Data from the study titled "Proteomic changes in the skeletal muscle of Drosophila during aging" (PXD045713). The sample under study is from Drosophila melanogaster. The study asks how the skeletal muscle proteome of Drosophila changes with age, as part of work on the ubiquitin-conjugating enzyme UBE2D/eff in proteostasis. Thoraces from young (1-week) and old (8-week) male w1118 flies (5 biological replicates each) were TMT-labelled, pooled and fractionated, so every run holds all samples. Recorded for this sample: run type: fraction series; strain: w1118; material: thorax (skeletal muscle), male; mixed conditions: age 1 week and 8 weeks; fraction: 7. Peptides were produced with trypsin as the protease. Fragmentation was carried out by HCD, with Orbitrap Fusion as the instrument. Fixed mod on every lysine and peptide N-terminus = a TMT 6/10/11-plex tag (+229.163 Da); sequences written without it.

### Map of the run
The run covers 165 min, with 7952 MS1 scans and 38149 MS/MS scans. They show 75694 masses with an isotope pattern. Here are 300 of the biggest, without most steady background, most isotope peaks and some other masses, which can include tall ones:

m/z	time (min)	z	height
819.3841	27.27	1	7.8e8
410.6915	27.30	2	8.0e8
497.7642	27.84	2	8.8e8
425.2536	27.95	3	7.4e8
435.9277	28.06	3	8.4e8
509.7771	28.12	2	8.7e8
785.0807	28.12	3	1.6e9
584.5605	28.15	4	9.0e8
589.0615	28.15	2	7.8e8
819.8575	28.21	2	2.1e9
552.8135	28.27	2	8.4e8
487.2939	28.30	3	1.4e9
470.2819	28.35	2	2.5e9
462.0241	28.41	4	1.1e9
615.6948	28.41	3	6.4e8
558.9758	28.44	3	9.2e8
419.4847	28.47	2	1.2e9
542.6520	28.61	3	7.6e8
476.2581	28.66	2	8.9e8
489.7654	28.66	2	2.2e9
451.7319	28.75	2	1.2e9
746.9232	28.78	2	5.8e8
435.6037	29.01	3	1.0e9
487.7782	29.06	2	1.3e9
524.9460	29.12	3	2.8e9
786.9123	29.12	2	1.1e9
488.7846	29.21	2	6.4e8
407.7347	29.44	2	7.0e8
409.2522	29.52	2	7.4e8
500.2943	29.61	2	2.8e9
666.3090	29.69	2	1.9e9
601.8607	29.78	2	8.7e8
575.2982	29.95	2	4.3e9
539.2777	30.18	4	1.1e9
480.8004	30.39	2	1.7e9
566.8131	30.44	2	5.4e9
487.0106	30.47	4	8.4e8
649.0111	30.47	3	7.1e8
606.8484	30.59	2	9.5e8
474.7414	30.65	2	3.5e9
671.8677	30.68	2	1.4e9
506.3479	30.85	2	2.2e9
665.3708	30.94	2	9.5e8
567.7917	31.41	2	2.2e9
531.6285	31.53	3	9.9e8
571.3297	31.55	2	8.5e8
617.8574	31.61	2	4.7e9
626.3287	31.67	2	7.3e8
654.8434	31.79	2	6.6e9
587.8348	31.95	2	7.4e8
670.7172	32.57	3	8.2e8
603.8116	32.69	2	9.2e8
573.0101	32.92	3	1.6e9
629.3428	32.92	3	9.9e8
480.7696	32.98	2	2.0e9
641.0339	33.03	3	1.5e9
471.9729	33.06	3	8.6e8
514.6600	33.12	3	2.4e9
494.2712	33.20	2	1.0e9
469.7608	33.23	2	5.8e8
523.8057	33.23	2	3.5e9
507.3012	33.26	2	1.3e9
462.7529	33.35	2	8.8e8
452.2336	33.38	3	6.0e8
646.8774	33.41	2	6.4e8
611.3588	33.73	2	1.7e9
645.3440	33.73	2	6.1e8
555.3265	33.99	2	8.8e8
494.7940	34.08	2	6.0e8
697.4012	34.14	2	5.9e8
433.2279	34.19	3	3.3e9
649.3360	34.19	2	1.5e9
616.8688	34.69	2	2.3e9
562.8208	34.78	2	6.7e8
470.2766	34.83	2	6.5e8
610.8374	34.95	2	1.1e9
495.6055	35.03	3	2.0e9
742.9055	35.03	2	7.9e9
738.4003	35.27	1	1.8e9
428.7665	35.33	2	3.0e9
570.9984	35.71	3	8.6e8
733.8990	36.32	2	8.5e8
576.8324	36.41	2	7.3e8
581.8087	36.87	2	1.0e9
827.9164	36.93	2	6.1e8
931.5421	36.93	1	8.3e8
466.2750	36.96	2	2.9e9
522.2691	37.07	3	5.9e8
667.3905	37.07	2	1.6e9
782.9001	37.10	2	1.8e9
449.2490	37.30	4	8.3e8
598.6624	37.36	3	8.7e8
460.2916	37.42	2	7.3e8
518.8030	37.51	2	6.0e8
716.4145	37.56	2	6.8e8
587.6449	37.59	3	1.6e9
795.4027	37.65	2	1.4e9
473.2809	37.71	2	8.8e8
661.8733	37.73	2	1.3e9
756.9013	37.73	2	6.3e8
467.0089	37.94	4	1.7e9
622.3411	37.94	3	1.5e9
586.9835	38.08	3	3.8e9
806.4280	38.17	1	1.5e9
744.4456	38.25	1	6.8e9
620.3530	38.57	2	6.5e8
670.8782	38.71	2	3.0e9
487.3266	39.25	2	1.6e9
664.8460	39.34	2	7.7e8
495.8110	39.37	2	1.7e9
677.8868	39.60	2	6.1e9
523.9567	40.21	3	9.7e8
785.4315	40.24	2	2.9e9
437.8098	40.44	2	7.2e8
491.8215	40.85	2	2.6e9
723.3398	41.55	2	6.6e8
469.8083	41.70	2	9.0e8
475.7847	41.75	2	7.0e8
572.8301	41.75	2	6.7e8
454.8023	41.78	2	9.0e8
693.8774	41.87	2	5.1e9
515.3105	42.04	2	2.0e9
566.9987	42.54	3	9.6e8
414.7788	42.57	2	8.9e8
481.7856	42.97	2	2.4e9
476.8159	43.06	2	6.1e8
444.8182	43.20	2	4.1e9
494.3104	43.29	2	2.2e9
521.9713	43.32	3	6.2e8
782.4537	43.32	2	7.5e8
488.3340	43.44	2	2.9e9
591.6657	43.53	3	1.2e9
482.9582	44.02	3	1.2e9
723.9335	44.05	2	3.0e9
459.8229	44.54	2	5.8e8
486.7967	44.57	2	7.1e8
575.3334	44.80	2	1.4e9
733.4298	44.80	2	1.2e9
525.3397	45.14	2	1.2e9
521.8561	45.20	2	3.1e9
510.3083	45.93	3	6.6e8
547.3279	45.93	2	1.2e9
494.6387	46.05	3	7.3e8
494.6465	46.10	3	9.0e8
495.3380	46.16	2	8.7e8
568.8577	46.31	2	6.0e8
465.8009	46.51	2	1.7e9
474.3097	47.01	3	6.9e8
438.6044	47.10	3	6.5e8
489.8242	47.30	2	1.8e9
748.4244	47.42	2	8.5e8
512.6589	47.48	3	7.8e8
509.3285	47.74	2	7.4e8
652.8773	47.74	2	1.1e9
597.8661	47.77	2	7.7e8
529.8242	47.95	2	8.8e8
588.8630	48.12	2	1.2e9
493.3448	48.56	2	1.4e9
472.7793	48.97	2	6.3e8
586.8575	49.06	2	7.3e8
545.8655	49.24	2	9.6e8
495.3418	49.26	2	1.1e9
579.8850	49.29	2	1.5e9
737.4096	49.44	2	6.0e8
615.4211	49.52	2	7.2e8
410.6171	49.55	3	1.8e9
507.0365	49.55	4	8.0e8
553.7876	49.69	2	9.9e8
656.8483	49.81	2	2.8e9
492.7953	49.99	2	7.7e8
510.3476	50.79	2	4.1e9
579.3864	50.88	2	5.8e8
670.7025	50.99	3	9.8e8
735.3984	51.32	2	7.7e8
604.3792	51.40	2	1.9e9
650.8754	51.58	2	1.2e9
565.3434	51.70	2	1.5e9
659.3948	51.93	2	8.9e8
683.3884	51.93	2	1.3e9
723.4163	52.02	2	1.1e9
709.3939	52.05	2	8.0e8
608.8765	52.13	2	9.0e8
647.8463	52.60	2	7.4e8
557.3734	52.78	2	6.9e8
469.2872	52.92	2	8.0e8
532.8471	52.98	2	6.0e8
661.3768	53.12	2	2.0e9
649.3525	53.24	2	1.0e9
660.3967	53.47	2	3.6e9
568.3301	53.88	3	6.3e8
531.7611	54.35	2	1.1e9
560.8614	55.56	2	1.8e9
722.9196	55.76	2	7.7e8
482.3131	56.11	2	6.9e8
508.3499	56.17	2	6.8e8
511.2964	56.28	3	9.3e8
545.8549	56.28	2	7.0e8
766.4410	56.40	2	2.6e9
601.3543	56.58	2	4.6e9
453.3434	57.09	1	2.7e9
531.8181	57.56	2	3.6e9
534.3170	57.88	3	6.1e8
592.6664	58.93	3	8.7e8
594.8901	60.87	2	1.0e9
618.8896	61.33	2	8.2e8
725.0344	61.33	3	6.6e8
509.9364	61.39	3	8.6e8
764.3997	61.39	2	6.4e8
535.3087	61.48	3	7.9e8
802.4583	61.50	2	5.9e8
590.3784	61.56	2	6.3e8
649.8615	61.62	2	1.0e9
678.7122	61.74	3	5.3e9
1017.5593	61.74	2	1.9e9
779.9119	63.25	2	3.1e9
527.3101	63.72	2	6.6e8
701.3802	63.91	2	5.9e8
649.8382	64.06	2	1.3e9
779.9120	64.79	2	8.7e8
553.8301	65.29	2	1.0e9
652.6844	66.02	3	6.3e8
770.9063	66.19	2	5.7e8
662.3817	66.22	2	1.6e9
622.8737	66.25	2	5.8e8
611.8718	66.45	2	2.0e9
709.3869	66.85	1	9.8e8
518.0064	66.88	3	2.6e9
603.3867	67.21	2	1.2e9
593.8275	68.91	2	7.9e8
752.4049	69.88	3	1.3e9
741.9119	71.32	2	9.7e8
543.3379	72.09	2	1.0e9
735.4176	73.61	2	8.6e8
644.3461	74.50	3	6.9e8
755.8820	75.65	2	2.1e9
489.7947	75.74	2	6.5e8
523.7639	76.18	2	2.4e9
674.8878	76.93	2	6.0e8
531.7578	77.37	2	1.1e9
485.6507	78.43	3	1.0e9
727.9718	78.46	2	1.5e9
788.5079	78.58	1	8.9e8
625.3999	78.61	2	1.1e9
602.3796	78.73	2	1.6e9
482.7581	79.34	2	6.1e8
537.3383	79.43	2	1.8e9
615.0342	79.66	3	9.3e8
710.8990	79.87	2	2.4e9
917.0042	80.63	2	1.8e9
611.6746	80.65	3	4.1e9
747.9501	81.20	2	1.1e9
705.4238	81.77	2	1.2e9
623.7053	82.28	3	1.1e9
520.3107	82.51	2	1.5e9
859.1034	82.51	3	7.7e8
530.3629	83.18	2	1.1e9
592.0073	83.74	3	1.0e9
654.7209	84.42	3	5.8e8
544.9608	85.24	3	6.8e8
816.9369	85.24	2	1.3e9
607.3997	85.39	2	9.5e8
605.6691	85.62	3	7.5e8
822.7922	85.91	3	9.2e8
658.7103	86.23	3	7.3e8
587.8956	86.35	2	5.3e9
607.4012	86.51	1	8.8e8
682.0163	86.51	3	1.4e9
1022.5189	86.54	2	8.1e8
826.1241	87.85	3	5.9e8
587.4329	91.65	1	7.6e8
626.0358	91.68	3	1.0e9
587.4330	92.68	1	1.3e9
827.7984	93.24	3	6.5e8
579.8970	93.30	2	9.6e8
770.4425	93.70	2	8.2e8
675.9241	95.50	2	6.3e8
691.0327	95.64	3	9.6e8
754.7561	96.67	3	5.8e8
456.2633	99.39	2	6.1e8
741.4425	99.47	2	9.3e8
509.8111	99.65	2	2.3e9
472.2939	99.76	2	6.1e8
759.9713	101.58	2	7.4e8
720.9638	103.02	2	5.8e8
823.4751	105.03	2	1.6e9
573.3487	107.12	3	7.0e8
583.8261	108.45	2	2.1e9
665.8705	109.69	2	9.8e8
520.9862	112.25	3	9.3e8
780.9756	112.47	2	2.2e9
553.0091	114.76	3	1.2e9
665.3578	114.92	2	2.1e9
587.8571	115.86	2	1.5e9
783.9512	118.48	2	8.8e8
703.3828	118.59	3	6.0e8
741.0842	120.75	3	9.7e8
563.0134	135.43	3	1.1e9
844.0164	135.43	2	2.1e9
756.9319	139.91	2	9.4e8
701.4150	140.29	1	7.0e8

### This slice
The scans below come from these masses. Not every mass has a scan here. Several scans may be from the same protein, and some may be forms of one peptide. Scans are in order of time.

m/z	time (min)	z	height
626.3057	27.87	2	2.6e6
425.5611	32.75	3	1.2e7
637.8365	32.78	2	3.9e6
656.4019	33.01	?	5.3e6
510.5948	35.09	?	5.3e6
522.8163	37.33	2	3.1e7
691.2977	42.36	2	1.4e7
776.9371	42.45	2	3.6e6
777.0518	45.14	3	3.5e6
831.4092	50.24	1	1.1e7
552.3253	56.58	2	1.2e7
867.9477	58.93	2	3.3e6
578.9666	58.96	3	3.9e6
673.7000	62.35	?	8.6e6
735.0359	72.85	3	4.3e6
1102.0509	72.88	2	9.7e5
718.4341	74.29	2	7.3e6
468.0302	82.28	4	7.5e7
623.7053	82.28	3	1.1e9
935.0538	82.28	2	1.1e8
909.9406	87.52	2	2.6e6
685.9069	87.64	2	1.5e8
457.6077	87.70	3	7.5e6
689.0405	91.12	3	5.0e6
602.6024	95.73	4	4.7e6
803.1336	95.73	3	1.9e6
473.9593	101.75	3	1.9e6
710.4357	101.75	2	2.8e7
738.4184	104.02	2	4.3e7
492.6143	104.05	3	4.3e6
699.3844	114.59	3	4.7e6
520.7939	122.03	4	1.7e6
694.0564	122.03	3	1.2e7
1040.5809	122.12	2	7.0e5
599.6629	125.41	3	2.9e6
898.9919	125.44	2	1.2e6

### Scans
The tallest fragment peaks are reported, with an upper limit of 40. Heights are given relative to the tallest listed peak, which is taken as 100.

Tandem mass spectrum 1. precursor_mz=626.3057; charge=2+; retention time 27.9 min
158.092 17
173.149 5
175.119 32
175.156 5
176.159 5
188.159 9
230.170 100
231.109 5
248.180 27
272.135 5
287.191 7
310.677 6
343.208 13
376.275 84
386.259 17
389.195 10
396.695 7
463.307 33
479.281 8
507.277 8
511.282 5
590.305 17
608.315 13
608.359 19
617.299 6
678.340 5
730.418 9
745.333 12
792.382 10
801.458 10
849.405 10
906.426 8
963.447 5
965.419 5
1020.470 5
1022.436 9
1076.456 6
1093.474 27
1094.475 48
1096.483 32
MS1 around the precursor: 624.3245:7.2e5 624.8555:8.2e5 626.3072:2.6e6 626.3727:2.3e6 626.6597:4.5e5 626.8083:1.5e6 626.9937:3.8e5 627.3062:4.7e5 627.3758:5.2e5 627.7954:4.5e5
Best match: GYNNGNNNR, probability 85%; or anything else, probability 15%
Ion assignments: 158.092 (y(1)-NH3), 175.119 (y(1)), 230.170 (cleaved tag), 272.135 (y(2)-NH3), 287.191 (b(1)), 617.299 (p-H2O++), 678.340 (b(4)), 849.405 (b(6)), 963.447 (b(7)), 965.419 (y(8))

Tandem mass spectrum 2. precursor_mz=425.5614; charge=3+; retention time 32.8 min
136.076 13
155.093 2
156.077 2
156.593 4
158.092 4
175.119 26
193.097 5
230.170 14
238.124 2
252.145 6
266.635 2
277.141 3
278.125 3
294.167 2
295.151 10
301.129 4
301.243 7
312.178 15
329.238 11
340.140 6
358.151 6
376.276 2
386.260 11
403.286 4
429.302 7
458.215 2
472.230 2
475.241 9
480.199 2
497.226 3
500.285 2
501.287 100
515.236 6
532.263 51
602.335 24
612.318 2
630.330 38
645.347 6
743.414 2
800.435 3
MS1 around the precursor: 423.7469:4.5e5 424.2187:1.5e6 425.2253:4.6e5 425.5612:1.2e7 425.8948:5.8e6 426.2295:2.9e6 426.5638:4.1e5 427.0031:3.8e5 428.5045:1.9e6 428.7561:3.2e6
Best match: VGDELGYHR, probability 99%
Ion assignments: 136.076 (imm. Y), 156.593 (y(2)++), 158.092 (y(1)-NH3), 175.119 (y(1)), 230.170 (cleaved tag), 238.124 (y(3)++), 266.635 (y(4)++), 294.167 (y(2)-H2O), 295.151 (y(2)-NH3), 301.129 (internal YH), 301.243 (a(1)), 312.178 (y(2)), 329.238 (b(1)), 358.151 (internal GYH), 386.260 (b(2)), 458.215 (y(3)-NH3), 475.241 (y(3)), 501.287 (b(3)), 515.236 (y(4)-NH3), 532.263 (y(4)), 602.335 (a(4)), 612.318 (b(4)-H2O), 630.330 (b(4)), 645.347 (y(5)), 743.414 (b(5)), 800.435 (b(6))

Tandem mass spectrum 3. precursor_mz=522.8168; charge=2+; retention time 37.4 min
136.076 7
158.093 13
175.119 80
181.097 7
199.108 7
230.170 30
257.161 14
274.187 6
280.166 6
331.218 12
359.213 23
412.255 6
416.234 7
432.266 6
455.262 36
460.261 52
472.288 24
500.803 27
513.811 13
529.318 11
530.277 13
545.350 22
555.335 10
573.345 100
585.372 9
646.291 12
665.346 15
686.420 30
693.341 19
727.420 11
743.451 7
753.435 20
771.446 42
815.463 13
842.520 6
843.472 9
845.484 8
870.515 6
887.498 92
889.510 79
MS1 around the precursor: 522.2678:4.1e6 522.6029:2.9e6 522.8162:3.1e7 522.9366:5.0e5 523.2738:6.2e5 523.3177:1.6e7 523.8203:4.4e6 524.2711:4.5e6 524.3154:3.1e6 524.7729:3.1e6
Best match: ETIPTVR, probability 80%; or anything else, probability 20%
Ion assignments: 158.093 (y(1)-NH3), 175.119 (y(1)), 181.097 (internal PT-H2O), 199.108 (internal PT), 230.170 (cleaved tag), 257.161 (y(2)-NH3), 274.187 (y(2)), 331.218 (a(1)), 359.213 (b(1)), 432.266 (a(2)), 455.262 (y(4)-NH3), 460.261 (b(2)), 472.288 (y(4)), 513.811 (p-H2O++), 545.350 (a(3)), 555.335 (b(3)-H2O), 573.345 (b(3)), 585.372 (y(5)), 686.420 (y(6)), 743.451 (a(5)), 753.435 (b(5)-H2O), 771.446 (b(5)), 842.520 (a(6)), 870.515 (b(6))

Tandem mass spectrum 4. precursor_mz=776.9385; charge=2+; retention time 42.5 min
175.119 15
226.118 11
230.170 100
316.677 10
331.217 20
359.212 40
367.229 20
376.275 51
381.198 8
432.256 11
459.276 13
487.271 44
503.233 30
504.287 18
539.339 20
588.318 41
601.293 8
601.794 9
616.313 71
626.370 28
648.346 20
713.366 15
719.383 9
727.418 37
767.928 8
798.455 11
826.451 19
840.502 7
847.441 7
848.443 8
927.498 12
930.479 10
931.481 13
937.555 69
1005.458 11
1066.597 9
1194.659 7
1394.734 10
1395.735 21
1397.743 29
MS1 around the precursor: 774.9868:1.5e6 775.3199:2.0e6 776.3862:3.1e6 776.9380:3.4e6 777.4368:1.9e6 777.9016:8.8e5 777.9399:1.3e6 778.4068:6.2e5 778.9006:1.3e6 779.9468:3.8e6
Best match: EQEPITSYK, probability 99%
Ion assignments: 230.170 (cleaved tag), 331.217 (a(1)), 359.212 (b(1)), 376.275 (y(1)), 459.276 (a(2)), 487.271 (b(2)), 539.339 (y(2)), 588.318 (a(3)), 616.313 (b(3)), 626.370 (y(3)), 713.366 (b(4)), 727.418 (y(4)), 767.928 (p-H2O++), 798.455 (a(5)), 826.451 (b(5)), 840.502 (y(5)), 927.498 (b(6)), 937.555 (y(6)), 1066.597 (y(7)), 1194.659 (y(8))

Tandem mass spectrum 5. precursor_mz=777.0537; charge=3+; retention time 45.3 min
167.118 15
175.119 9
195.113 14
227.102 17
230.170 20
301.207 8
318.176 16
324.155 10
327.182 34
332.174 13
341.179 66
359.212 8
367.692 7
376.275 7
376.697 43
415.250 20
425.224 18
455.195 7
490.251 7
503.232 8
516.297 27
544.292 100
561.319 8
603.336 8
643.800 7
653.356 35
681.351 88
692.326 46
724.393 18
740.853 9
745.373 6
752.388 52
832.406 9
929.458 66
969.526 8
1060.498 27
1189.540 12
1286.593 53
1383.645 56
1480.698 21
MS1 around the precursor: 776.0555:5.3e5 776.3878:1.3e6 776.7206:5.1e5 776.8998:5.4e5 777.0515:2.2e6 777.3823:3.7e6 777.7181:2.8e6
Best match: ANEHAPPPPEMPSWQQQR, probability 90%
Ion assignments: 167.118 (internal PP-CO), 175.119 (y(1)), 195.113 (internal PP), 227.102 (internal PE), 230.170 (cleaved tag), 301.207 (b(1)), 324.155 (internal PPE), 332.174 (b(4)-H2O++), 341.179 (b(4)++), 367.692 (b(5)-H2O++), 376.697 (b(5)++), 415.250 (b(2)), 425.224 (b(6)++), 455.195 (internal PPEM), 516.297 (a(3)), 544.292 (b(3)), 643.800 (y(10)++), 653.356 (a(4)), 681.351 (b(4)), 692.326 (y(11)++), 724.393 (a(5)), 740.853 (y(12)++), 745.373 (y(5)), 752.388 (b(5)), 832.406 (y(6)), 929.458 (y(7)), 1060.498 (y(8)), 1189.540 (y(9)), 1286.593 (y(10)), 1383.645 (y(11)), 1480.698 (y(12))

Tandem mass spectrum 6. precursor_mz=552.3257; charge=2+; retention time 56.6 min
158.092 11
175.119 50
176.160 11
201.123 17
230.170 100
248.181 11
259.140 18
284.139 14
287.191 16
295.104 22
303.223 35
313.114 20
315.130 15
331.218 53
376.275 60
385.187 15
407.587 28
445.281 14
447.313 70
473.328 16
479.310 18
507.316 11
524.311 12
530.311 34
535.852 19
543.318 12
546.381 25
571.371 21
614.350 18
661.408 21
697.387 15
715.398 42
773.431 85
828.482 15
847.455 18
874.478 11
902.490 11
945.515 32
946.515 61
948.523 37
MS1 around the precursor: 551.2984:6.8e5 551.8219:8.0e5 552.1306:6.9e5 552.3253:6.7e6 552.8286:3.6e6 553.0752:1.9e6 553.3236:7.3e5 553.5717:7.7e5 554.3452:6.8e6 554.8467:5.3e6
Best match: TPWTLTR, probability 98%
Ion assignments: 158.092 (y(1)-NH3), 175.119 (y(1)), 230.170 (cleaved tag), 259.140 (y(2)-NH3), 303.223 (a(1)), 331.218 (b(1)), 385.187 (internal PWT), 543.318 (p-H2O++), 614.350 (b(3)), 697.387 (b(4)-H2O), 715.398 (b(4)), 773.431 (y(6)), 828.482 (b(5))

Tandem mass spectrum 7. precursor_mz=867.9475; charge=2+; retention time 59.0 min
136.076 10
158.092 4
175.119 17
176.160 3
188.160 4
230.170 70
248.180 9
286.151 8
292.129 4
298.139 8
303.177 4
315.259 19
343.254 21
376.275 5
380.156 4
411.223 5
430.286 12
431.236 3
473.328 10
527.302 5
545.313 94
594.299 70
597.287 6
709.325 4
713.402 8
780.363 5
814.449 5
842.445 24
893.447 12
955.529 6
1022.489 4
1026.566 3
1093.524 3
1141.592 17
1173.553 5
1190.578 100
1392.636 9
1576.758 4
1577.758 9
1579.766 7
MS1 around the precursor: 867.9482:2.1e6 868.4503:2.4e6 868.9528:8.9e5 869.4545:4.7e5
Best match: ISDPAELADYQQR, probability 99%
Ion assignments: 136.076 (imm. Y), 158.092 (y(1)-NH3), 175.119 (y(1)), 230.170 (cleaved tag), 286.151 (y(2)-NH3), 292.129 (internal YQ), 298.139 (internal PAE), 303.177 (y(2)), 315.259 (a(1)), 343.254 (b(1)), 411.223 (internal PAEL), 430.286 (b(2)), 431.236 (y(3)), 527.302 (b(3)-H2O), 545.313 (b(3)), 594.299 (y(4)), 597.287 (internal PAELAD), 709.325 (y(5)), 713.402 (b(5)), 780.363 (y(6)), 814.449 (a(6)), 842.445 (b(6)), 893.447 (y(7)), 955.529 (b(7)), 1022.489 (y(8)), 1026.566 (b(8)), 1093.524 (y(9)), 1141.592 (b(9)), 1173.553 (y(10)-NH3), 1190.578 (y(10)), 1392.636 (y(12))

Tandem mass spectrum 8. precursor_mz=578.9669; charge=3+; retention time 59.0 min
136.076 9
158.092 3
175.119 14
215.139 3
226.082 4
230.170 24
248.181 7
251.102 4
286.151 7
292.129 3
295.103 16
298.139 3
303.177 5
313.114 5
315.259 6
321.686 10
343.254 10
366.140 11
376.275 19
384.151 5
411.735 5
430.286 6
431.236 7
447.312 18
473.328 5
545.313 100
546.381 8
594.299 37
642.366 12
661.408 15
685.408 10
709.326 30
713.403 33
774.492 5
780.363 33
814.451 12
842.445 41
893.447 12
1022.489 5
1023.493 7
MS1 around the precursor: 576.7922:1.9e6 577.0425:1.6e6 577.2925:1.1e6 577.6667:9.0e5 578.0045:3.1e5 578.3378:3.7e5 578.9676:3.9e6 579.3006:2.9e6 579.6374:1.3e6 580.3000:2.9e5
The same neutral mass as scan 7, in a different charge state and at about the same time. The peaks in common include that scan's y(1), y(2), y(3), y(4), y(5), y(6), y(7) and y(8).
Best match: ISDPAELADYQQR, probability 99%
Ion assignments: 136.076 (imm. Y), 158.092 (y(1)-NH3), 175.119 (y(1)), 230.170 (cleaved tag), 286.151 (y(2)-NH3), 292.129 (internal YQ), 298.139 (internal PAE), 303.177 (y(2)), 315.259 (a(1)), 343.254 (b(1)), 430.286 (b(2)), 431.236 (y(3)), 545.313 (b(3)), 594.299 (y(4)), 642.366 (b(4)), 685.408 (a(5)), 709.326 (y(5)), 713.403 (b(5)), 780.363 (y(6)), 814.451 (a(6)), 842.445 (b(6)), 893.447 (y(7)), 1022.489 (y(8)), 1023.493 (y(8) isotope)

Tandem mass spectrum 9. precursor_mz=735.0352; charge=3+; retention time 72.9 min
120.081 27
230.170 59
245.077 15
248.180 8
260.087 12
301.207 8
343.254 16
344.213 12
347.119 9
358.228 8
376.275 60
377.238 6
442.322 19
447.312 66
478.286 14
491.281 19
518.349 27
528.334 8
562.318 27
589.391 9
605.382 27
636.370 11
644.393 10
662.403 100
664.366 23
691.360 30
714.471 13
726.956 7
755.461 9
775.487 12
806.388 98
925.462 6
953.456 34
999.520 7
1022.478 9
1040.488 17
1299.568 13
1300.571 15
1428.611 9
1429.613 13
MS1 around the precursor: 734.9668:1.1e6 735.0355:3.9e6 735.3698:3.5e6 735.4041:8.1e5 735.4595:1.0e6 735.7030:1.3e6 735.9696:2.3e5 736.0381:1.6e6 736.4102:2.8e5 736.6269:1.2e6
Best match: NFAEDFSSGDEIGSAAK, probability 99%
Ion assignments: 120.081 (imm. F), 230.170 (cleaved tag), 245.077 (internal ED), 260.087 (internal SGD), 344.213 (b(1)), 347.119 (internal SSGD), 376.275 (y(1)), 447.312 (y(2)), 491.281 (b(2)), 518.349 (y(3)), 562.318 (b(3)), 605.382 (y(4)), 644.393 (y(5)-H2O), 662.403 (y(5)), 691.360 (b(4)), 775.487 (y(6)), 806.388 (b(5)), 925.462 (a(6)), 953.456 (b(6)), 1022.478 (b(7)-H2O), 1040.488 (b(7)), 1299.568 (b(10)), 1300.571 (b(10) isotope), 1428.611 (b(11)), 1429.613 (b(11) isotope)

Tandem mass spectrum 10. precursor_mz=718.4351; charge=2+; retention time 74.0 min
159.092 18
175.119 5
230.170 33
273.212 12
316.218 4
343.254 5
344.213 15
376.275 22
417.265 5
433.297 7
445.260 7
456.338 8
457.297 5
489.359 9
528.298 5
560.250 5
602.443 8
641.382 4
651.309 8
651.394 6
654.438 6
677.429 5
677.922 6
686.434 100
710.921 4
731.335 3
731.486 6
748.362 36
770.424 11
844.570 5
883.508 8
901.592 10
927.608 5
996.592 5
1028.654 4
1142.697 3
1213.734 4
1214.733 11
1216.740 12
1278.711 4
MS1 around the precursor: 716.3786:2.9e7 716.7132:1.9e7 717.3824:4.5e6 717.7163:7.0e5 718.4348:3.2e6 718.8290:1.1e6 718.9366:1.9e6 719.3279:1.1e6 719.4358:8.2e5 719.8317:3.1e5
Best match: NTM[+15.9949]LELLK, probability 99%
Ion assignments: 230.170 (cleaved tag), 316.218 (a(1)), 344.213 (b(1)), 376.275 (y(1)), 417.265 (a(2)), 445.260 (b(2)), 489.359 (y(2)), 528.298 (b(3)-CH4SO), 602.443 (y(3)), 641.382 (b(4)-CH4SO), 686.434 (p-CH4SO++), 731.486 (y(4)), 770.424 (b(5)-CH4SO), 844.570 (y(5)), 883.508 (b(6)-CH4SO), 927.608 (y(6)-CH4SO), 996.592 (b(7)-CH4SO), 1028.654 (y(7)-CH4SO)

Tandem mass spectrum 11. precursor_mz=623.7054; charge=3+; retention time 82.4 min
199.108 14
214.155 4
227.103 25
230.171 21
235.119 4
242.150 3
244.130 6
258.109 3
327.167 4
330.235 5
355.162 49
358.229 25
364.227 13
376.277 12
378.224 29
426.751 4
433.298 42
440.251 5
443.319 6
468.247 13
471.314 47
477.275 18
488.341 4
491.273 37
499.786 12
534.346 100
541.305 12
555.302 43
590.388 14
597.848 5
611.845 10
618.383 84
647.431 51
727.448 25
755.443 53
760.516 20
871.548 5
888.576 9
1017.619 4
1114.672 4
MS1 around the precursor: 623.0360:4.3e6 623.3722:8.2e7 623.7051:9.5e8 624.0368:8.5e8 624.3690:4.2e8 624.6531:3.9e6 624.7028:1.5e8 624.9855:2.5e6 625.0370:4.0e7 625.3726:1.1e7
Best match: QLFHPEQLITGK, probability 99%
Ion assignments: 199.108 (internal PE-CO), 214.155 (internal QL-CO), 227.103 (internal PE), 230.171 (cleaved tag), 235.119 (internal HP), 242.150 (internal QL), 258.109 (internal EQ), 330.235 (a(1)), 355.162 (internal PEQ), 358.229 (b(1)), 376.277 (y(1)), 378.224 (b(4)++), 426.751 (b(5)++), 433.298 (y(2)), 443.319 (a(2)), 468.247 (internal PEQL), 471.314 (b(2)), 491.273 (b(6)++), 534.346 (y(3)), 555.302 (b(7)++), 590.388 (a(3)), 611.845 (b(8)++), 618.383 (b(3)), 647.431 (y(4)), 727.448 (a(4)), 755.443 (b(4)), 760.516 (y(5)), 871.548 (y(6)-NH3), 888.576 (y(6)), 1017.619 (y(7)), 1114.672 (y(8))

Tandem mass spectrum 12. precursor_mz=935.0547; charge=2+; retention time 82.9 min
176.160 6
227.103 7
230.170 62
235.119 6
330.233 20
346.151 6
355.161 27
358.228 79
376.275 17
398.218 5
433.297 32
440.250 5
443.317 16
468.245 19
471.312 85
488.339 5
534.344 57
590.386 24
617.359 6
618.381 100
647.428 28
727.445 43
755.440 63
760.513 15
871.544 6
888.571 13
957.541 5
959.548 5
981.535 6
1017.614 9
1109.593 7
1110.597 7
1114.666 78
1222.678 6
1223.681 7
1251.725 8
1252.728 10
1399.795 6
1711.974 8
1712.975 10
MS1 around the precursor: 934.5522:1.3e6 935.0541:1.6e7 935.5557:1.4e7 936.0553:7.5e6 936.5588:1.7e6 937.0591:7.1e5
The same neutral mass as scan 11, at another charge and at about the same time. The peaks in common include that scan's y(1), y(2), y(3), y(4), y(5), y(6), y(7) and y(8).
Best match: QLFHPEQLITGK, probability 99%
Ion assignments: 227.103 (internal PE), 230.170 (cleaved tag), 235.119 (internal HP), 330.233 (a(1)), 355.161 (internal PEQ), 358.228 (b(1)), 376.275 (y(1)), 398.218 (internal LFH), 433.297 (y(2)), 443.317 (a(2)), 468.245 (internal PEQL), 471.312 (b(2)), 534.344 (y(3)), 590.386 (a(3)), 617.359 (y(9)-H2O++), 618.381 (b(3)), 647.428 (y(4)), 727.445 (a(4)), 755.440 (b(4)), 760.513 (y(5)), 871.544 (y(6)-NH3), 888.571 (y(6)), 981.535 (b(6)), 1017.614 (y(7)), 1109.593 (b(7)), 1110.597 (b(7) isotope), 1114.666 (y(8)), 1222.678 (b(8)), 1223.681 (b(8) isotope), 1251.725 (y(9)), 1252.728 (y(9) isotope)

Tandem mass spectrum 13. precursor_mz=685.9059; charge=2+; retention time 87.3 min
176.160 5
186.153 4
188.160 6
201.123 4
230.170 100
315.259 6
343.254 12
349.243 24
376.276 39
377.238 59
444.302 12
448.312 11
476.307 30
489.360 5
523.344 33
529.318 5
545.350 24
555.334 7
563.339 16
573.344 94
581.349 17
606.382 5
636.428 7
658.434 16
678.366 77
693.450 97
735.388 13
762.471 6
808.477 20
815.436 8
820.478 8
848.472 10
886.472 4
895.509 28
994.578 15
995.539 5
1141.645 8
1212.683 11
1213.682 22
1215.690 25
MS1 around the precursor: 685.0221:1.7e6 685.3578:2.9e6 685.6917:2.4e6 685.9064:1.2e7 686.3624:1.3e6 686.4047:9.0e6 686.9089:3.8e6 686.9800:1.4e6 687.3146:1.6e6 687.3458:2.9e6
Best match: FVSDGIFK, probability 99%
Ion assignments: 230.170 (cleaved tag), 349.243 (a(1)), 376.276 (y(1)), 377.238 (b(1)), 448.312 (a(2)), 476.307 (b(2)), 523.344 (y(2)), 563.339 (b(3)), 636.428 (y(3)), 678.366 (b(4)), 693.450 (y(4)), 735.388 (b(5)), 808.477 (y(5)), 820.478 (a(6)), 848.472 (b(6)), 895.509 (y(6)), 994.578 (y(7)), 995.539 (b(7))

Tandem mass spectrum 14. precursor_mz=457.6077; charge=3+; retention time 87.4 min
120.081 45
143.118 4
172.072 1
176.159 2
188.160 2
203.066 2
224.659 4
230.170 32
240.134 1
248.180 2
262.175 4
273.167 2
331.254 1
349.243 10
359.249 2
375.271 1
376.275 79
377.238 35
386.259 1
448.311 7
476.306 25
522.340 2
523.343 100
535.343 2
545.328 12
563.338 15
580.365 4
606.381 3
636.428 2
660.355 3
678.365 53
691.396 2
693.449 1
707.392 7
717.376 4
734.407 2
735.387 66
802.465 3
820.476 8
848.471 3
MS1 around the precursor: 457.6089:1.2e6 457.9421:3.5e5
Same neutral mass as scan 13, in a different charge state and at about the same time. Recurring here: that scan's b(3), b(4), b(5), b(6), y(1), y(2), y(3) and y(4).
Best match: FVSDGIFK, probability 99%
Ion assignments: 120.081 (imm. F), 203.066 (internal SD), 230.170 (cleaved tag), 262.175 (y(2)++), 349.243 (a(1)), 359.249 (y(1)-NH3), 376.275 (y(1)), 377.238 (b(1)), 448.311 (a(2)), 476.306 (b(2)), 523.343 (y(2)), 535.343 (a(3)), 545.328 (b(3)-H2O), 563.338 (b(3)), 636.428 (y(3)), 660.355 (b(4)-H2O), 678.365 (b(4)), 693.449 (y(4)), 707.392 (a(5)), 717.376 (b(5)-H2O), 735.387 (b(5)), 820.476 (a(6)), 848.471 (b(6))

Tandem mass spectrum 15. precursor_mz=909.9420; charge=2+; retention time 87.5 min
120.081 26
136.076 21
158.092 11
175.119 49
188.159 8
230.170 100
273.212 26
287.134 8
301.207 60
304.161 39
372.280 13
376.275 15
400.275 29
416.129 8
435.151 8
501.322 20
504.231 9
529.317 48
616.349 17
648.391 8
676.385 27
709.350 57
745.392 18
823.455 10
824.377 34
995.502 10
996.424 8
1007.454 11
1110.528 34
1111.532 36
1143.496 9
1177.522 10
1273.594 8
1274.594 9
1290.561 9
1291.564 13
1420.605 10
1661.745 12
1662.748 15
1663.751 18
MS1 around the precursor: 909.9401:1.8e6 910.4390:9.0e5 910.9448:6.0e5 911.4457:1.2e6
Best match: AVEFFGDDYIEER, probability 99%
Ion assignments: 120.081 (imm. F), 136.076 (imm. Y), 158.092 (y(1)-NH3), 175.119 (y(1)), 230.170 (cleaved tag), 273.212 (a(1)), 287.134 (y(2)-NH3), 301.207 (b(1)), 304.161 (y(2)), 372.280 (a(2)), 400.275 (b(2)), 435.151 (internal FGDD), 501.322 (a(3)), 529.317 (b(3)), 648.391 (a(4)), 676.385 (b(4)), 709.350 (y(5)), 823.455 (b(5)), 824.377 (y(6)), 995.502 (b(7)), 996.424 (y(8)), 1110.528 (b(8)), 1111.532 (b(8) isotope), 1143.496 (y(9)), 1273.594 (b(9)), 1274.594 (b(9) isotope), 1290.561 (y(10)), 1291.564 (y(10) isotope)

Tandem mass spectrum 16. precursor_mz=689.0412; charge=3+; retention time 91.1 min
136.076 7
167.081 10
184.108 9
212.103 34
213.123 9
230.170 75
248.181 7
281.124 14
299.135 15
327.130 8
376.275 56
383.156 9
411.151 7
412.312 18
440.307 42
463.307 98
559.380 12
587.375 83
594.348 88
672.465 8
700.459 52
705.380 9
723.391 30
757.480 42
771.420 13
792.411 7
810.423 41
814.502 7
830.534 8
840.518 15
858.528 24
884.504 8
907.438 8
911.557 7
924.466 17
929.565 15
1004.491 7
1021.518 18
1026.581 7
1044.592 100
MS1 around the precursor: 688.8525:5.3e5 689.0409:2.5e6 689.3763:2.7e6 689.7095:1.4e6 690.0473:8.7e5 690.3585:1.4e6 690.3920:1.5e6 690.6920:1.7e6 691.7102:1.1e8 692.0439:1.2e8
Best match: PIFLGTADPNSEMSK, probability 99%
Ion assignments: 184.108 (internal PN-CO), 212.103 (internal PN), 230.170 (cleaved tag), 281.124 (internal PNS-H2O), 299.135 (internal PNS), 327.130 (internal DPN), 376.275 (y(1)), 412.312 (a(2)), 440.307 (b(2)), 463.307 (y(2)), 559.380 (a(3)), 587.375 (b(3)), 594.348 (y(3)), 672.465 (a(4)), 700.459 (b(4)), 705.380 (y(4)-H2O), 723.391 (y(4)), 757.480 (b(5)), 792.411 (y(5)-H2O), 810.423 (y(5)), 830.534 (a(6)), 840.518 (b(6)-H2O), 858.528 (b(6)), 907.438 (y(6)-NH3), 911.557 (b(7)-H2O), 924.466 (y(6)), 929.565 (b(7)), 1004.491 (y(7)-NH3), 1021.518 (y(7)), 1026.581 (b(8)-H2O), 1044.592 (b(8))

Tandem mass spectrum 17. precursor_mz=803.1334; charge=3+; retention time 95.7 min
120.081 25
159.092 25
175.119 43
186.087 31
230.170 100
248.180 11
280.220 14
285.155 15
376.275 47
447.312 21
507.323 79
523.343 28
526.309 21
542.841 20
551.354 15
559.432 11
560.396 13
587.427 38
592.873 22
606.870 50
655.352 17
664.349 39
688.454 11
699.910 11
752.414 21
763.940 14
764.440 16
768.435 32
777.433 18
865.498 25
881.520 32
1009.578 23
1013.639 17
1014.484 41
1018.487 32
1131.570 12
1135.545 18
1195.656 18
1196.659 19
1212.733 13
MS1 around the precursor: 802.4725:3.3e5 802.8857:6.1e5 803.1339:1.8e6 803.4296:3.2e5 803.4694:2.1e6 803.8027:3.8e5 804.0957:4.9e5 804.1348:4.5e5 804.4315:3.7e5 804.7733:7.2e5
Best match: KPLTDAQWQLLETLHR, probability 99%
Ion assignments: 159.092 (imm. W), 175.119 (y(1)), 230.170 (cleaved tag), 507.323 (b(5)++), 526.309 (y(4)), 542.841 (b(6)++), 559.432 (a(1)), 587.427 (b(1)), 606.870 (b(7)++), 655.352 (y(5)), 699.910 (b(8)++), 763.940 (b(9)++), 764.440 (b(9)++ isotope), 768.435 (y(6)), 881.520 (y(7)), 1009.578 (y(8)), 1013.639 (b(5)), 1195.656 (y(9)), 1196.659 (y(9) isotope), 1212.733 (b(7))

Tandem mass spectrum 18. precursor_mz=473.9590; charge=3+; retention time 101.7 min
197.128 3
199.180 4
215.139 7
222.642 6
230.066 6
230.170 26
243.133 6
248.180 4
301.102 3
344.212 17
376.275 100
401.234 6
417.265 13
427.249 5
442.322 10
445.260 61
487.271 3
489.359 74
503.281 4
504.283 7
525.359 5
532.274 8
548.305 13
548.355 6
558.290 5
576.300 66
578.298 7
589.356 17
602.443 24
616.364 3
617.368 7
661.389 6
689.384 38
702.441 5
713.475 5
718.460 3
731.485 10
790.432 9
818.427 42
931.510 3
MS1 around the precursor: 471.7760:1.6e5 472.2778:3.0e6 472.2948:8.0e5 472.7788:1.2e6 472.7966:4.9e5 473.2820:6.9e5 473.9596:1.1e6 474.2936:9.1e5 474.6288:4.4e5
Against scan 10, this peptide measures about 16.00 Da lighter. Shared peaks include that scan's b(1), b(2), y(1), y(2), y(3) and y(4).
Best match: NTMLELLK, probability 99%
Ion assignments: 215.139 (internal LE-CO), 230.170 (cleaved tag), 243.133 (internal LE), 344.212 (b(1)), 376.275 (y(1)), 417.265 (a(2)), 427.249 (b(2)-H2O), 445.260 (b(2)), 489.359 (y(2)), 548.305 (a(3)), 558.290 (b(3)-H2O), 576.300 (b(3)), 602.443 (y(3)), 661.389 (a(4)), 689.384 (b(4)), 713.475 (y(4)-H2O), 731.485 (y(4)), 790.432 (a(5)), 818.427 (b(5)), 931.510 (b(6))

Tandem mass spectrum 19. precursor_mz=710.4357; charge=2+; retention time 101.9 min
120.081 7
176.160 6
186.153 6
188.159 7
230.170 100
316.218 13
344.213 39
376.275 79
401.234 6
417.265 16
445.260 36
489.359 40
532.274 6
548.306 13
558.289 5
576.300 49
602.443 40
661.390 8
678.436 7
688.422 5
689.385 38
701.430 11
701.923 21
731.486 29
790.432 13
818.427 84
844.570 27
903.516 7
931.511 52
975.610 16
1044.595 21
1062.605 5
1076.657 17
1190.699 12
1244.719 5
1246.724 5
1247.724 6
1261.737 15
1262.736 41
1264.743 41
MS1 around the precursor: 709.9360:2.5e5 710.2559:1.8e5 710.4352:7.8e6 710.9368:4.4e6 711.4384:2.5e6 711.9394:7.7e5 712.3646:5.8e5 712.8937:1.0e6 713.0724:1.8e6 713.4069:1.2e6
Same neutral mass as scan 18, in a different charge state and at about the same time. The peaks in common include scan 18's b(3), b(4), b(5), b(6), y(1), y(2), y(3) and y(4).
Best match: NTMLELLK, probability 99%
Ion assignments: 230.170 (cleaved tag), 316.218 (a(1)), 344.213 (b(1)), 376.275 (y(1)), 417.265 (a(2)), 445.260 (b(2)), 489.359 (y(2)), 548.306 (a(3)), 558.289 (b(3)-H2O), 576.300 (b(3)), 602.443 (y(3)), 661.390 (a(4)), 689.385 (b(4)), 701.430 (p-H2O++), 701.923 (p-NH3++), 731.486 (y(4)), 790.432 (a(5)), 818.427 (b(5)), 844.570 (y(5)), 903.516 (a(6)), 931.511 (b(6)), 975.610 (y(6)), 1044.595 (b(7)), 1076.657 (y(7))

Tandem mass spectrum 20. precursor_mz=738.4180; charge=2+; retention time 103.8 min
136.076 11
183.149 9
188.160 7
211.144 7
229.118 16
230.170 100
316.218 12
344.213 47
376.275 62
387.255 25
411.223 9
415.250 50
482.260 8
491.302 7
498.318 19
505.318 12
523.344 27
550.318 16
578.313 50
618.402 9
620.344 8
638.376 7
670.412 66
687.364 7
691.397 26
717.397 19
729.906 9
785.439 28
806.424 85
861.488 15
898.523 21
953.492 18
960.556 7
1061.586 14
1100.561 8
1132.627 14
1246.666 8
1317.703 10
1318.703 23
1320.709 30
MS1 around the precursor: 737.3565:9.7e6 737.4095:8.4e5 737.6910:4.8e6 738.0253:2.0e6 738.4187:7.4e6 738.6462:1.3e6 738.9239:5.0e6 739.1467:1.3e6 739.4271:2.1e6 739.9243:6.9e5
Best match: NAYLDFFK, probability 99%
Ion assignments: 136.076 (imm. Y), 229.118 (internal LD), 230.170 (cleaved tag), 316.218 (a(1)), 344.213 (b(1)), 376.275 (y(1)), 387.255 (a(2)), 415.250 (b(2)), 523.344 (y(2)), 550.318 (a(3)), 578.313 (b(3)), 670.412 (y(3)), 691.397 (b(4)), 729.906 (p-NH3++), 785.439 (y(4)), 806.424 (b(5)), 898.523 (y(5)), 953.492 (b(6)), 1061.586 (y(6)), 1100.561 (b(7)), 1132.627 (y(7))

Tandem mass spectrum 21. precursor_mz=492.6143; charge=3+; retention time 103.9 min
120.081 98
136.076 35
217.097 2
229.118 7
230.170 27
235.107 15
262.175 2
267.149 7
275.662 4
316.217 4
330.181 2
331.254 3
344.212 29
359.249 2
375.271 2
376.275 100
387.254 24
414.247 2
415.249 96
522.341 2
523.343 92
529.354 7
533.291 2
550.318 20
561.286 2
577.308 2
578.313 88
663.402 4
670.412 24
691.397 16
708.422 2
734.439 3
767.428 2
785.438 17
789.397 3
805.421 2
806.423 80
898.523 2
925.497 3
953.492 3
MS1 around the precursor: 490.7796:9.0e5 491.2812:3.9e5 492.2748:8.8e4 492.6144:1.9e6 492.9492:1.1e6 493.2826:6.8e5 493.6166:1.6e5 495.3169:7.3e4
The same neutral mass as scan 20, at another charge and at about the same time. Shared peaks include scan 20's b(4), b(5), b(6), y(1), y(2), y(3), y(4) and y(5).
Best match: NAYLDFFK, probability 99%
Ion assignments: 120.081 (imm. F), 136.076 (imm. Y), 229.118 (internal LD), 230.170 (cleaved tag), 235.107 (internal AY), 262.175 (y(2)++), 316.217 (a(1)), 344.212 (b(1)), 359.249 (y(1)-NH3), 376.275 (y(1)), 387.254 (a(2)), 415.249 (b(2)), 523.343 (y(2)), 550.318 (a(3)), 561.286 (b(3)-NH3), 578.313 (b(3)), 663.402 (a(4)), 670.412 (y(3)), 691.397 (b(4)), 767.428 (y(4)-H2O), 785.438 (y(4)), 789.397 (b(5)-NH3), 806.423 (b(5)), 898.523 (y(5)), 925.497 (a(6)), 953.492 (b(6))

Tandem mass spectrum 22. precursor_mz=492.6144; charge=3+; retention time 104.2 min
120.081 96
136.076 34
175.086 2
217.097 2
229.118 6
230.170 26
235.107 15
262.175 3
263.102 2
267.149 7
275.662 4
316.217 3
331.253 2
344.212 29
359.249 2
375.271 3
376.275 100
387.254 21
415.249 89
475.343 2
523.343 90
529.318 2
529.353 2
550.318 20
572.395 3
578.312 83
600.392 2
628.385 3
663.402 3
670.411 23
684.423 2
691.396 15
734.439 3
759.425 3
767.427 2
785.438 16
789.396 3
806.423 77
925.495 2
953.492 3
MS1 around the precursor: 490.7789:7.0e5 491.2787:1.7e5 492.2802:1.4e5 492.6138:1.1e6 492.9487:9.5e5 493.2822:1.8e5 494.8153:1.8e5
The same neutral mass as scan 20, at another charge and at about the same time. Shared peaks include scan 20's b(3), b(4), b(5), b(6), y(1), y(2), y(3) and y(4).
Best match: NAYLDFFK, probability 99%
Ion assignments: 120.081 (imm. F), 136.076 (imm. Y), 229.118 (internal LD), 230.170 (cleaved tag), 235.107 (internal AY), 262.175 (y(2)++), 263.102 (internal DF), 316.217 (a(1)), 344.212 (b(1)), 359.249 (y(1)-NH3), 376.275 (y(1)), 387.254 (a(2)), 415.249 (b(2)), 523.343 (y(2)), 550.318 (a(3)), 578.312 (b(3)), 663.402 (a(4)), 670.411 (y(3)), 691.396 (b(4)), 767.427 (y(4)-H2O), 785.438 (y(4)), 789.396 (b(5)-NH3), 806.423 (b(5)), 925.495 (a(6)), 953.492 (b(6))

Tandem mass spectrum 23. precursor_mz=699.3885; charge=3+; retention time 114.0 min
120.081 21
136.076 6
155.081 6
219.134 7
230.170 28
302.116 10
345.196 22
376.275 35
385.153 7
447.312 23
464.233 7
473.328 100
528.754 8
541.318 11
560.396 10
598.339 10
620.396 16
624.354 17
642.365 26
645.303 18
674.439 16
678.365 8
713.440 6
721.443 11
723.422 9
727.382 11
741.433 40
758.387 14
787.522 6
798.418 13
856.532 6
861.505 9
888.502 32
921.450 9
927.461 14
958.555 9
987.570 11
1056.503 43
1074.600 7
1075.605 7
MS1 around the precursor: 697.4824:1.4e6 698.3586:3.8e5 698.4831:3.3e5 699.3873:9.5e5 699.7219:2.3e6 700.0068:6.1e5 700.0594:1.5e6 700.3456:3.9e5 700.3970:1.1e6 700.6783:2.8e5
Best match: DPVTVFVSPGM[+15.9949]TFPK, probability 98%
Ion assignments: 120.081 (imm. F), 155.081 (internal PG), 230.170 (cleaved tag), 302.116 (internal PGM[+15.9949]), 345.196 (b(1)), 376.275 (y(1)), 473.328 (y(2)), 541.318 (b(3)), 620.396 (y(3)), 624.354 (b(4)-H2O), 642.365 (b(4)), 678.365 (y(10)++), 713.440 (a(5)), 721.443 (y(4)), 723.422 (b(5)-H2O), 741.433 (b(5)), 861.505 (y(6)-CH4SO), 888.502 (b(6)), 958.555 (y(7)-CH4SO), 987.570 (b(7)), 1074.600 (b(8)), 1075.605 (b(8) isotope)

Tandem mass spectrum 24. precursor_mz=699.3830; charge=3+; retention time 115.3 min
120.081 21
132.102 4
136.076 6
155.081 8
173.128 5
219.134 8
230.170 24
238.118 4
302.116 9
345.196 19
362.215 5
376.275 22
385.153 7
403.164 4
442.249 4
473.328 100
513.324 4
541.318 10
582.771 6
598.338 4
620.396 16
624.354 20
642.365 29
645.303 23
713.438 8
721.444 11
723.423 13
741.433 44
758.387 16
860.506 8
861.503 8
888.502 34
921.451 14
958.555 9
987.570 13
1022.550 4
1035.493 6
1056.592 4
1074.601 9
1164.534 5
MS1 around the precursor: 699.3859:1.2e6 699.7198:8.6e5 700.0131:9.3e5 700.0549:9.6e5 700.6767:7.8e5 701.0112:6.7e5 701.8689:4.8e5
Same precursor as scan 23. Recurring here: scan 23's b(5), b(6), b(7), b(8), y(1), y(2), y(3) and y(4).
Best match: DPVTVFVSPGM[+15.9949]TFPK, probability 90%
Ion assignments: 120.081 (imm. F), 155.081 (internal PG), 230.170 (cleaved tag), 302.116 (internal PGM[+15.9949]), 345.196 (b(1)), 376.275 (y(1)), 403.164 (internal PGM[+15.9949]T), 442.249 (b(2)), 473.328 (y(2)), 513.324 (a(3)), 541.318 (b(3)), 620.396 (y(3)), 624.354 (b(4)-H2O), 642.365 (b(4)), 713.438 (a(5)), 721.444 (y(4)), 723.423 (b(5)-H2O), 741.433 (b(5)), 860.506 (a(6)), 861.503 (y(6)-CH4SO), 888.502 (b(6)), 958.555 (y(7)-CH4SO), 987.570 (b(7)), 1022.550 (y(7)), 1056.592 (b(8)-H2O), 1074.601 (b(8))

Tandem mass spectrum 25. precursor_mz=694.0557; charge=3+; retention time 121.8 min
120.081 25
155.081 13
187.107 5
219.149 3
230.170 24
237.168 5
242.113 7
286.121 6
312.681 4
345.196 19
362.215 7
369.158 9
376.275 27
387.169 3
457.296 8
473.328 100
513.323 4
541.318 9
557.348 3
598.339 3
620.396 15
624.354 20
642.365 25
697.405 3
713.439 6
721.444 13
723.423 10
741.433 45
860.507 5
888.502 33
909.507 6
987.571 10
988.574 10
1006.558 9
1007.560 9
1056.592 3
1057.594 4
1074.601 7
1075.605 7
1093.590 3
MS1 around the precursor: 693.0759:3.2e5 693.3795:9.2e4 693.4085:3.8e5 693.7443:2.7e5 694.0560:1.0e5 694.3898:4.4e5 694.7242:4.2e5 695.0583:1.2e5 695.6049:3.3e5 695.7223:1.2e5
Relative to scan 24, the neutral mass is about 15.98 Da lighter. The peaks in common include scan 24's b(5), b(6), b(7), b(8), y(1), y(2), y(3) and y(4). Shifted by that mass: scan 24's y(7) to 1006.558.
Best match: DPVTVFVSPGMTFPK, probability 99%
Ion assignments: 120.081 (imm. F), 155.081 (internal PG), 187.107 (internal VS), 230.170 (cleaved tag), 237.168 (y(2)++), 242.113 (internal SPG), 286.121 (internal PGM), 345.196 (b(1)), 376.275 (y(1)), 387.169 (internal PGMT), 473.328 (y(2)), 513.323 (a(3)), 541.318 (b(3)), 620.396 (y(3)), 624.354 (b(4)-H2O), 642.365 (b(4)), 713.439 (a(5)), 721.444 (y(4)), 723.423 (b(5)-H2O), 741.433 (b(5)), 860.507 (a(6)), 888.502 (b(6)), 909.507 (y(6)), 987.571 (b(7)), 988.574 (b(7) isotope), 1006.558 (y(7)), 1007.560 (y(7) isotope), 1056.592 (b(8)-H2O), 1074.601 (b(8)), 1075.605 (b(8) isotope), 1093.590 (y(8))

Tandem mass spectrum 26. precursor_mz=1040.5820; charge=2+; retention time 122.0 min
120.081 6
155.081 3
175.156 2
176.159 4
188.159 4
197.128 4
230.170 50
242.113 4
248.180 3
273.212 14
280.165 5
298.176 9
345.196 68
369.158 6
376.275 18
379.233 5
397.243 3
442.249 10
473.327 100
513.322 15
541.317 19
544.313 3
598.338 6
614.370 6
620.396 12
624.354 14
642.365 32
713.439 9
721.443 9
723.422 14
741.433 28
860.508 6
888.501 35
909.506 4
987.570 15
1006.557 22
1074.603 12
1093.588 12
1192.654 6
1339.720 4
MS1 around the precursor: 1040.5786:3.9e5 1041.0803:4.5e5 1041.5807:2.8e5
The same neutral mass as scan 25, at another charge and at about the same time. Shared peaks include scan 25's b(8), y(1), y(2), y(3), y(4), y(6), y(7) and y(8).
Best match: DPVTVFVSPGMTFPK, probability 99%
Ion assignments: 120.081 (imm. F), 155.081 (internal PG), 197.128 (internal PV), 230.170 (cleaved tag), 242.113 (internal SPG), 280.165 (internal PVT-H2O), 298.176 (internal PVT), 345.196 (b(1)), 376.275 (y(1)), 397.243 (internal PVTV), 442.249 (b(2)), 473.327 (y(2)), 513.322 (a(3)), 541.317 (b(3)), 544.313 (internal PVTVF), 614.370 (a(4)), 620.396 (y(3)), 624.354 (b(4)-H2O), 642.365 (b(4)), 713.439 (a(5)), 721.443 (y(4)), 723.422 (b(5)-H2O), 741.433 (b(5)), 860.508 (a(6)), 888.501 (b(6)), 909.506 (y(6)), 987.570 (b(7)), 1006.557 (y(7)), 1074.603 (b(8)), 1093.588 (y(8)), 1192.654 (y(9)), 1339.720 (y(10))

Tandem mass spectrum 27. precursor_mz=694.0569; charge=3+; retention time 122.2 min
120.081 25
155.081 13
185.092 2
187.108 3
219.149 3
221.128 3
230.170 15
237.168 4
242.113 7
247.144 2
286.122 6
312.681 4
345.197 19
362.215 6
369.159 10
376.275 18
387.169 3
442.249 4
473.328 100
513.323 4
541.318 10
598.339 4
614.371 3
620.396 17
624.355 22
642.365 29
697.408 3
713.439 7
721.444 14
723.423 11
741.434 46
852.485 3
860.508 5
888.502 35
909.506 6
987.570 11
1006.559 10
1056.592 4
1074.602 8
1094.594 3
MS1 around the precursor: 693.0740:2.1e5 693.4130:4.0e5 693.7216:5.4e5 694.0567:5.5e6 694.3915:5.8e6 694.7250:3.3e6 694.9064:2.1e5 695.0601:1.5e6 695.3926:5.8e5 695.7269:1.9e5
The same neutral mass as scan 26, in a different charge state and at about the same time. The peaks in common include scan 26's b(7), b(8), y(1), y(2), y(3), y(4), y(6) and y(7).
Best match: DPVTVFVSPGMTFPK, probability 99%
Ion assignments: 120.081 (imm. F), 155.081 (internal PG), 185.092 (internal SP), 187.108 (internal VS), 219.149 (internal VF-CO), 230.170 (cleaved tag), 237.168 (y(2)++), 242.113 (internal SPG), 247.144 (internal VF), 286.122 (internal PGM), 345.197 (b(1)), 376.275 (y(1)), 387.169 (internal PGMT), 442.249 (b(2)), 473.328 (y(2)), 513.323 (a(3)), 541.318 (b(3)), 614.371 (a(4)), 620.396 (y(3)), 624.355 (b(4)-H2O), 642.365 (b(4)), 713.439 (a(5)), 721.444 (y(4)), 723.423 (b(5)-H2O), 741.434 (b(5)), 852.485 (y(5)), 860.508 (a(6)), 888.502 (b(6)), 909.506 (y(6)), 987.570 (b(7)), 1006.559 (y(7)), 1056.592 (b(8)-H2O), 1074.602 (b(8))

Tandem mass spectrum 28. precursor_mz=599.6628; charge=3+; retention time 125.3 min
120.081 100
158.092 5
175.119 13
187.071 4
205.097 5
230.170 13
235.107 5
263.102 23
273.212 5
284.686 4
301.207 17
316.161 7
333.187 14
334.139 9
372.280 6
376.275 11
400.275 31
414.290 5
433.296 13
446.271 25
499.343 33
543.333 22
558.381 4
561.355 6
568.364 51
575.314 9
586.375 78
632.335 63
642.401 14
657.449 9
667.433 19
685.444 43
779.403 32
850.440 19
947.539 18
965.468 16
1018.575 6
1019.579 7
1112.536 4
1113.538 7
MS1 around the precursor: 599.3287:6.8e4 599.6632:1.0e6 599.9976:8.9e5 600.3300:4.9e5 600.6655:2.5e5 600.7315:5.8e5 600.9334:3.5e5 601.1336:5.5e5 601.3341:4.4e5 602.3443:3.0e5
Best match: AVVSVFDAFGEIGTR, probability 99%
Ion assignments: 120.081 (imm. F), 158.092 (y(1)-NH3), 175.119 (y(1)), 187.071 (internal DA), 205.097 (internal FG), 230.170 (cleaved tag), 235.107 (internal FD-CO), 263.102 (internal FD), 273.212 (a(1)), 301.207 (b(1)), 316.161 (y(3)-NH3), 333.187 (y(3)), 334.139 (internal FDA), 372.280 (a(2)), 400.275 (b(2)), 446.271 (y(4)), 499.343 (b(3)), 558.381 (a(4)), 568.364 (b(4)-H2O), 575.314 (y(5)), 586.375 (b(4)), 632.335 (y(6)), 657.449 (a(5)), 667.433 (b(5)-H2O), 685.444 (b(5)), 779.403 (y(7)), 850.440 (y(8)), 947.539 (b(7)), 965.468 (y(9)), 1018.575 (b(8)), 1019.579 (b(8) isotope), 1112.536 (y(10))

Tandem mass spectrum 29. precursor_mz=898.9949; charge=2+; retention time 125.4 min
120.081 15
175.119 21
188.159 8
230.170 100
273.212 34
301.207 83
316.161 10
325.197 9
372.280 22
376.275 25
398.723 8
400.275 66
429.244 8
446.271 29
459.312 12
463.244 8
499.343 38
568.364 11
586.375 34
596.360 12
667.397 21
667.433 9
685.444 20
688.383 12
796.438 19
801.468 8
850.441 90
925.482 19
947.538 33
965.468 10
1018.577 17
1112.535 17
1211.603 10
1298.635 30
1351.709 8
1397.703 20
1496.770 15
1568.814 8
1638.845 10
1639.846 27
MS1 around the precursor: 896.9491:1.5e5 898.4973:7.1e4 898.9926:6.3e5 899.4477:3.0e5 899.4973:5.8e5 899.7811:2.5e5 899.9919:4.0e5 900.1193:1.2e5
Same neutral mass as scan 28, in a different charge state and at about the same time. The peaks in common include that scan's b(5), b(7), b(8), y(1), y(4), y(8), y(9) and y(10).
Best match: AVVSVFDAFGEIGTR, probability 99%
Ion assignments: 120.081 (imm. F), 175.119 (y(1)), 230.170 (cleaved tag), 273.212 (a(1)), 301.207 (b(1)), 316.161 (y(3)-NH3), 372.280 (a(2)), 400.275 (b(2)), 429.244 (y(4)-NH3), 446.271 (y(4)), 499.343 (b(3)), 568.364 (b(4)-H2O), 586.375 (b(4)), 667.433 (b(5)-H2O), 685.444 (b(5)), 850.441 (y(8)), 947.538 (b(7)), 965.468 (y(9)), 1018.577 (b(8)), 1112.535 (y(10)), 1211.603 (y(11)), 1298.635 (y(12)), 1351.709 (b(11)), 1397.703 (y(13)), 1496.770 (y(14))

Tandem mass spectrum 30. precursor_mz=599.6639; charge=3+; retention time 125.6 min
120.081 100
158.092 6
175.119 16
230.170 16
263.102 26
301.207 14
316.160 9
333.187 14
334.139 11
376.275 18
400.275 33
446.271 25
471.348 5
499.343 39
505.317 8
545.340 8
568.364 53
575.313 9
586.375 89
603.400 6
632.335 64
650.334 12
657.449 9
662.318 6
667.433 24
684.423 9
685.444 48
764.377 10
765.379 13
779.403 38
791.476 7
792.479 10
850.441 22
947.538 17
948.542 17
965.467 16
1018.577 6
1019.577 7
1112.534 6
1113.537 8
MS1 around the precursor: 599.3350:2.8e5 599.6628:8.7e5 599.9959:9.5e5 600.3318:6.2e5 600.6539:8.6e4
Same precursor as scan 28 and at about the same time. The peaks in common include that scan's y(3), y(4), y(5), y(6), y(7), y(8), y(9) and y(10).
Best match: AVVSVFDAFGEIGTR, probability 99%
Ion assignments: 120.081 (imm. F), 158.092 (y(1)-NH3), 175.119 (y(1)), 230.170 (cleaved tag), 263.102 (internal FD), 301.207 (b(1)), 316.160 (y(3)-NH3), 333.187 (y(3)), 334.139 (internal FDA), 400.275 (b(2)), 446.271 (y(4)), 471.348 (a(3)), 499.343 (b(3)), 568.364 (b(4)-H2O), 575.313 (y(5)), 586.375 (b(4)), 632.335 (y(6)), 657.449 (a(5)), 667.433 (b(5)-H2O), 685.444 (b(5)), 779.403 (y(7)), 850.441 (y(8)), 947.538 (b(7)), 948.542 (b(7) isotope), 965.467 (y(9)), 1018.577 (b(8)), 1019.577 (b(8) isotope), 1112.534 (y(10)), 1113.537 (y(10) isotope)

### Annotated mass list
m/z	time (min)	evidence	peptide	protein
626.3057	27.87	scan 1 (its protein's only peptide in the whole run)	GYNNGNNNR	mura (rests on one peptide)
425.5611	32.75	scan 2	VGDELGYHR	Tret1
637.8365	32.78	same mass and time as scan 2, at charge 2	VGDELGYHR	Tret1
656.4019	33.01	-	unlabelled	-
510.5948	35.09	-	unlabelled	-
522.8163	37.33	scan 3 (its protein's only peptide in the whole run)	ETIPTVR (uncertain)	Acp53Ea, if the peptide is right (rests on one peptide)
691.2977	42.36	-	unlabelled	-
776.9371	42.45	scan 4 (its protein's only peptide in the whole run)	EQEPITSYK	RhoGAP102A (rests on one peptide)
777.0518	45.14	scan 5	ANEHAPPPPEMPSWQQQR	SD08037p (Q960C1)
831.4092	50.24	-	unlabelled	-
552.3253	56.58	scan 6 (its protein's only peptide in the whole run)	TPWTLTR	FI24221p1 (X4Z298) (rests on one peptide)
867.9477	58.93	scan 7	ISDPAELADYQQR	crn
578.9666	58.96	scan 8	ISDPAELADYQQR	crn
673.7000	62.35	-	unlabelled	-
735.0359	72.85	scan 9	NFAEDFSSGDEIGSAAK	Eps-15
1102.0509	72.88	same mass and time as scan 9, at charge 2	NFAEDFSSGDEIGSAAK	Eps-15
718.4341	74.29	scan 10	NTM[+15.9949]LELLK	Tret1
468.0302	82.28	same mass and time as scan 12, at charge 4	QLFHPEQLITGK	alphaTub84D (or a close relative)
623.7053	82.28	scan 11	QLFHPEQLITGK	alphaTub84D (or a close relative)
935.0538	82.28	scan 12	QLFHPEQLITGK	alphaTub84D (or a close relative)
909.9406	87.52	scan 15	AVEFFGDDYIEER	crn
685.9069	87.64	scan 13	FVSDGIFK	RpS3
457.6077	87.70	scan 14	FVSDGIFK	RpS3
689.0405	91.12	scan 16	PIFLGTADPNSEMSK	AlaRS
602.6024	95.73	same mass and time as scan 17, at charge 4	KPLTDAQWQLLETLHR	SD08037p (Q960C1)
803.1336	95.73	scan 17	KPLTDAQWQLLETLHR	SD08037p (Q960C1)
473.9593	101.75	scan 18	NTMLELLK	Tret1
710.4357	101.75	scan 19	NTMLELLK	Tret1
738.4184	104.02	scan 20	NAYLDFFK	AlaRS
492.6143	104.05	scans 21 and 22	NAYLDFFK	AlaRS
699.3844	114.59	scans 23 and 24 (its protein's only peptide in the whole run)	DPVTVFVSPGM[+15.9949]TFPK	CRAT (rests on one peptide)
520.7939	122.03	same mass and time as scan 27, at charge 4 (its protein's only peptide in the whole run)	DPVTVFVSPGMTFPK	CRAT (rests on one peptide)
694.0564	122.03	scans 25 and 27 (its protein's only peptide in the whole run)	DPVTVFVSPGMTFPK	CRAT (rests on one peptide)
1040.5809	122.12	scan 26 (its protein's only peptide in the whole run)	DPVTVFVSPGMTFPK	CRAT (rests on one peptide)
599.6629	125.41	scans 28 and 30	AVVSVFDAFGEIGTR	Eps-15
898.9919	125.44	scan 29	AVVSVFDAFGEIGTR	Eps-15

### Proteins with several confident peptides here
- Scans 2, 10, 18 and 19: 2 peptides of Trehalose transporter 1 (Tret1, A1Z8N1). These scans cover residues 33-41 and 623-630 of its 857 residues.
- Scans 5 and 17: 2 peptides of SD08037p (CG5913, Q960C1). These scans cover residues 194-209 and 313-330 of its 455 residues.
- Scans 7, 8 and 15: 2 peptides of Protein crooked neck (crn, P17886). These scans cover residues 48-60 and 236-248 of its 702 residues.
- Scans 9, 28, 29 and 30: 2 peptides of Epidermal growth factor receptor pathway substrate clone 15, isoform A (Eps-15, Q9W111). These scans cover residues 952-966 and 1019-1035 of its 1253 residues.
- Scans 16, 20, 21 and 22: 2 peptides of Alanine--tRNA ligase, cytoplasmic (AlaRS, Q9VLM8). These scans cover residues 11-18 and 50-64 of its 966 residues.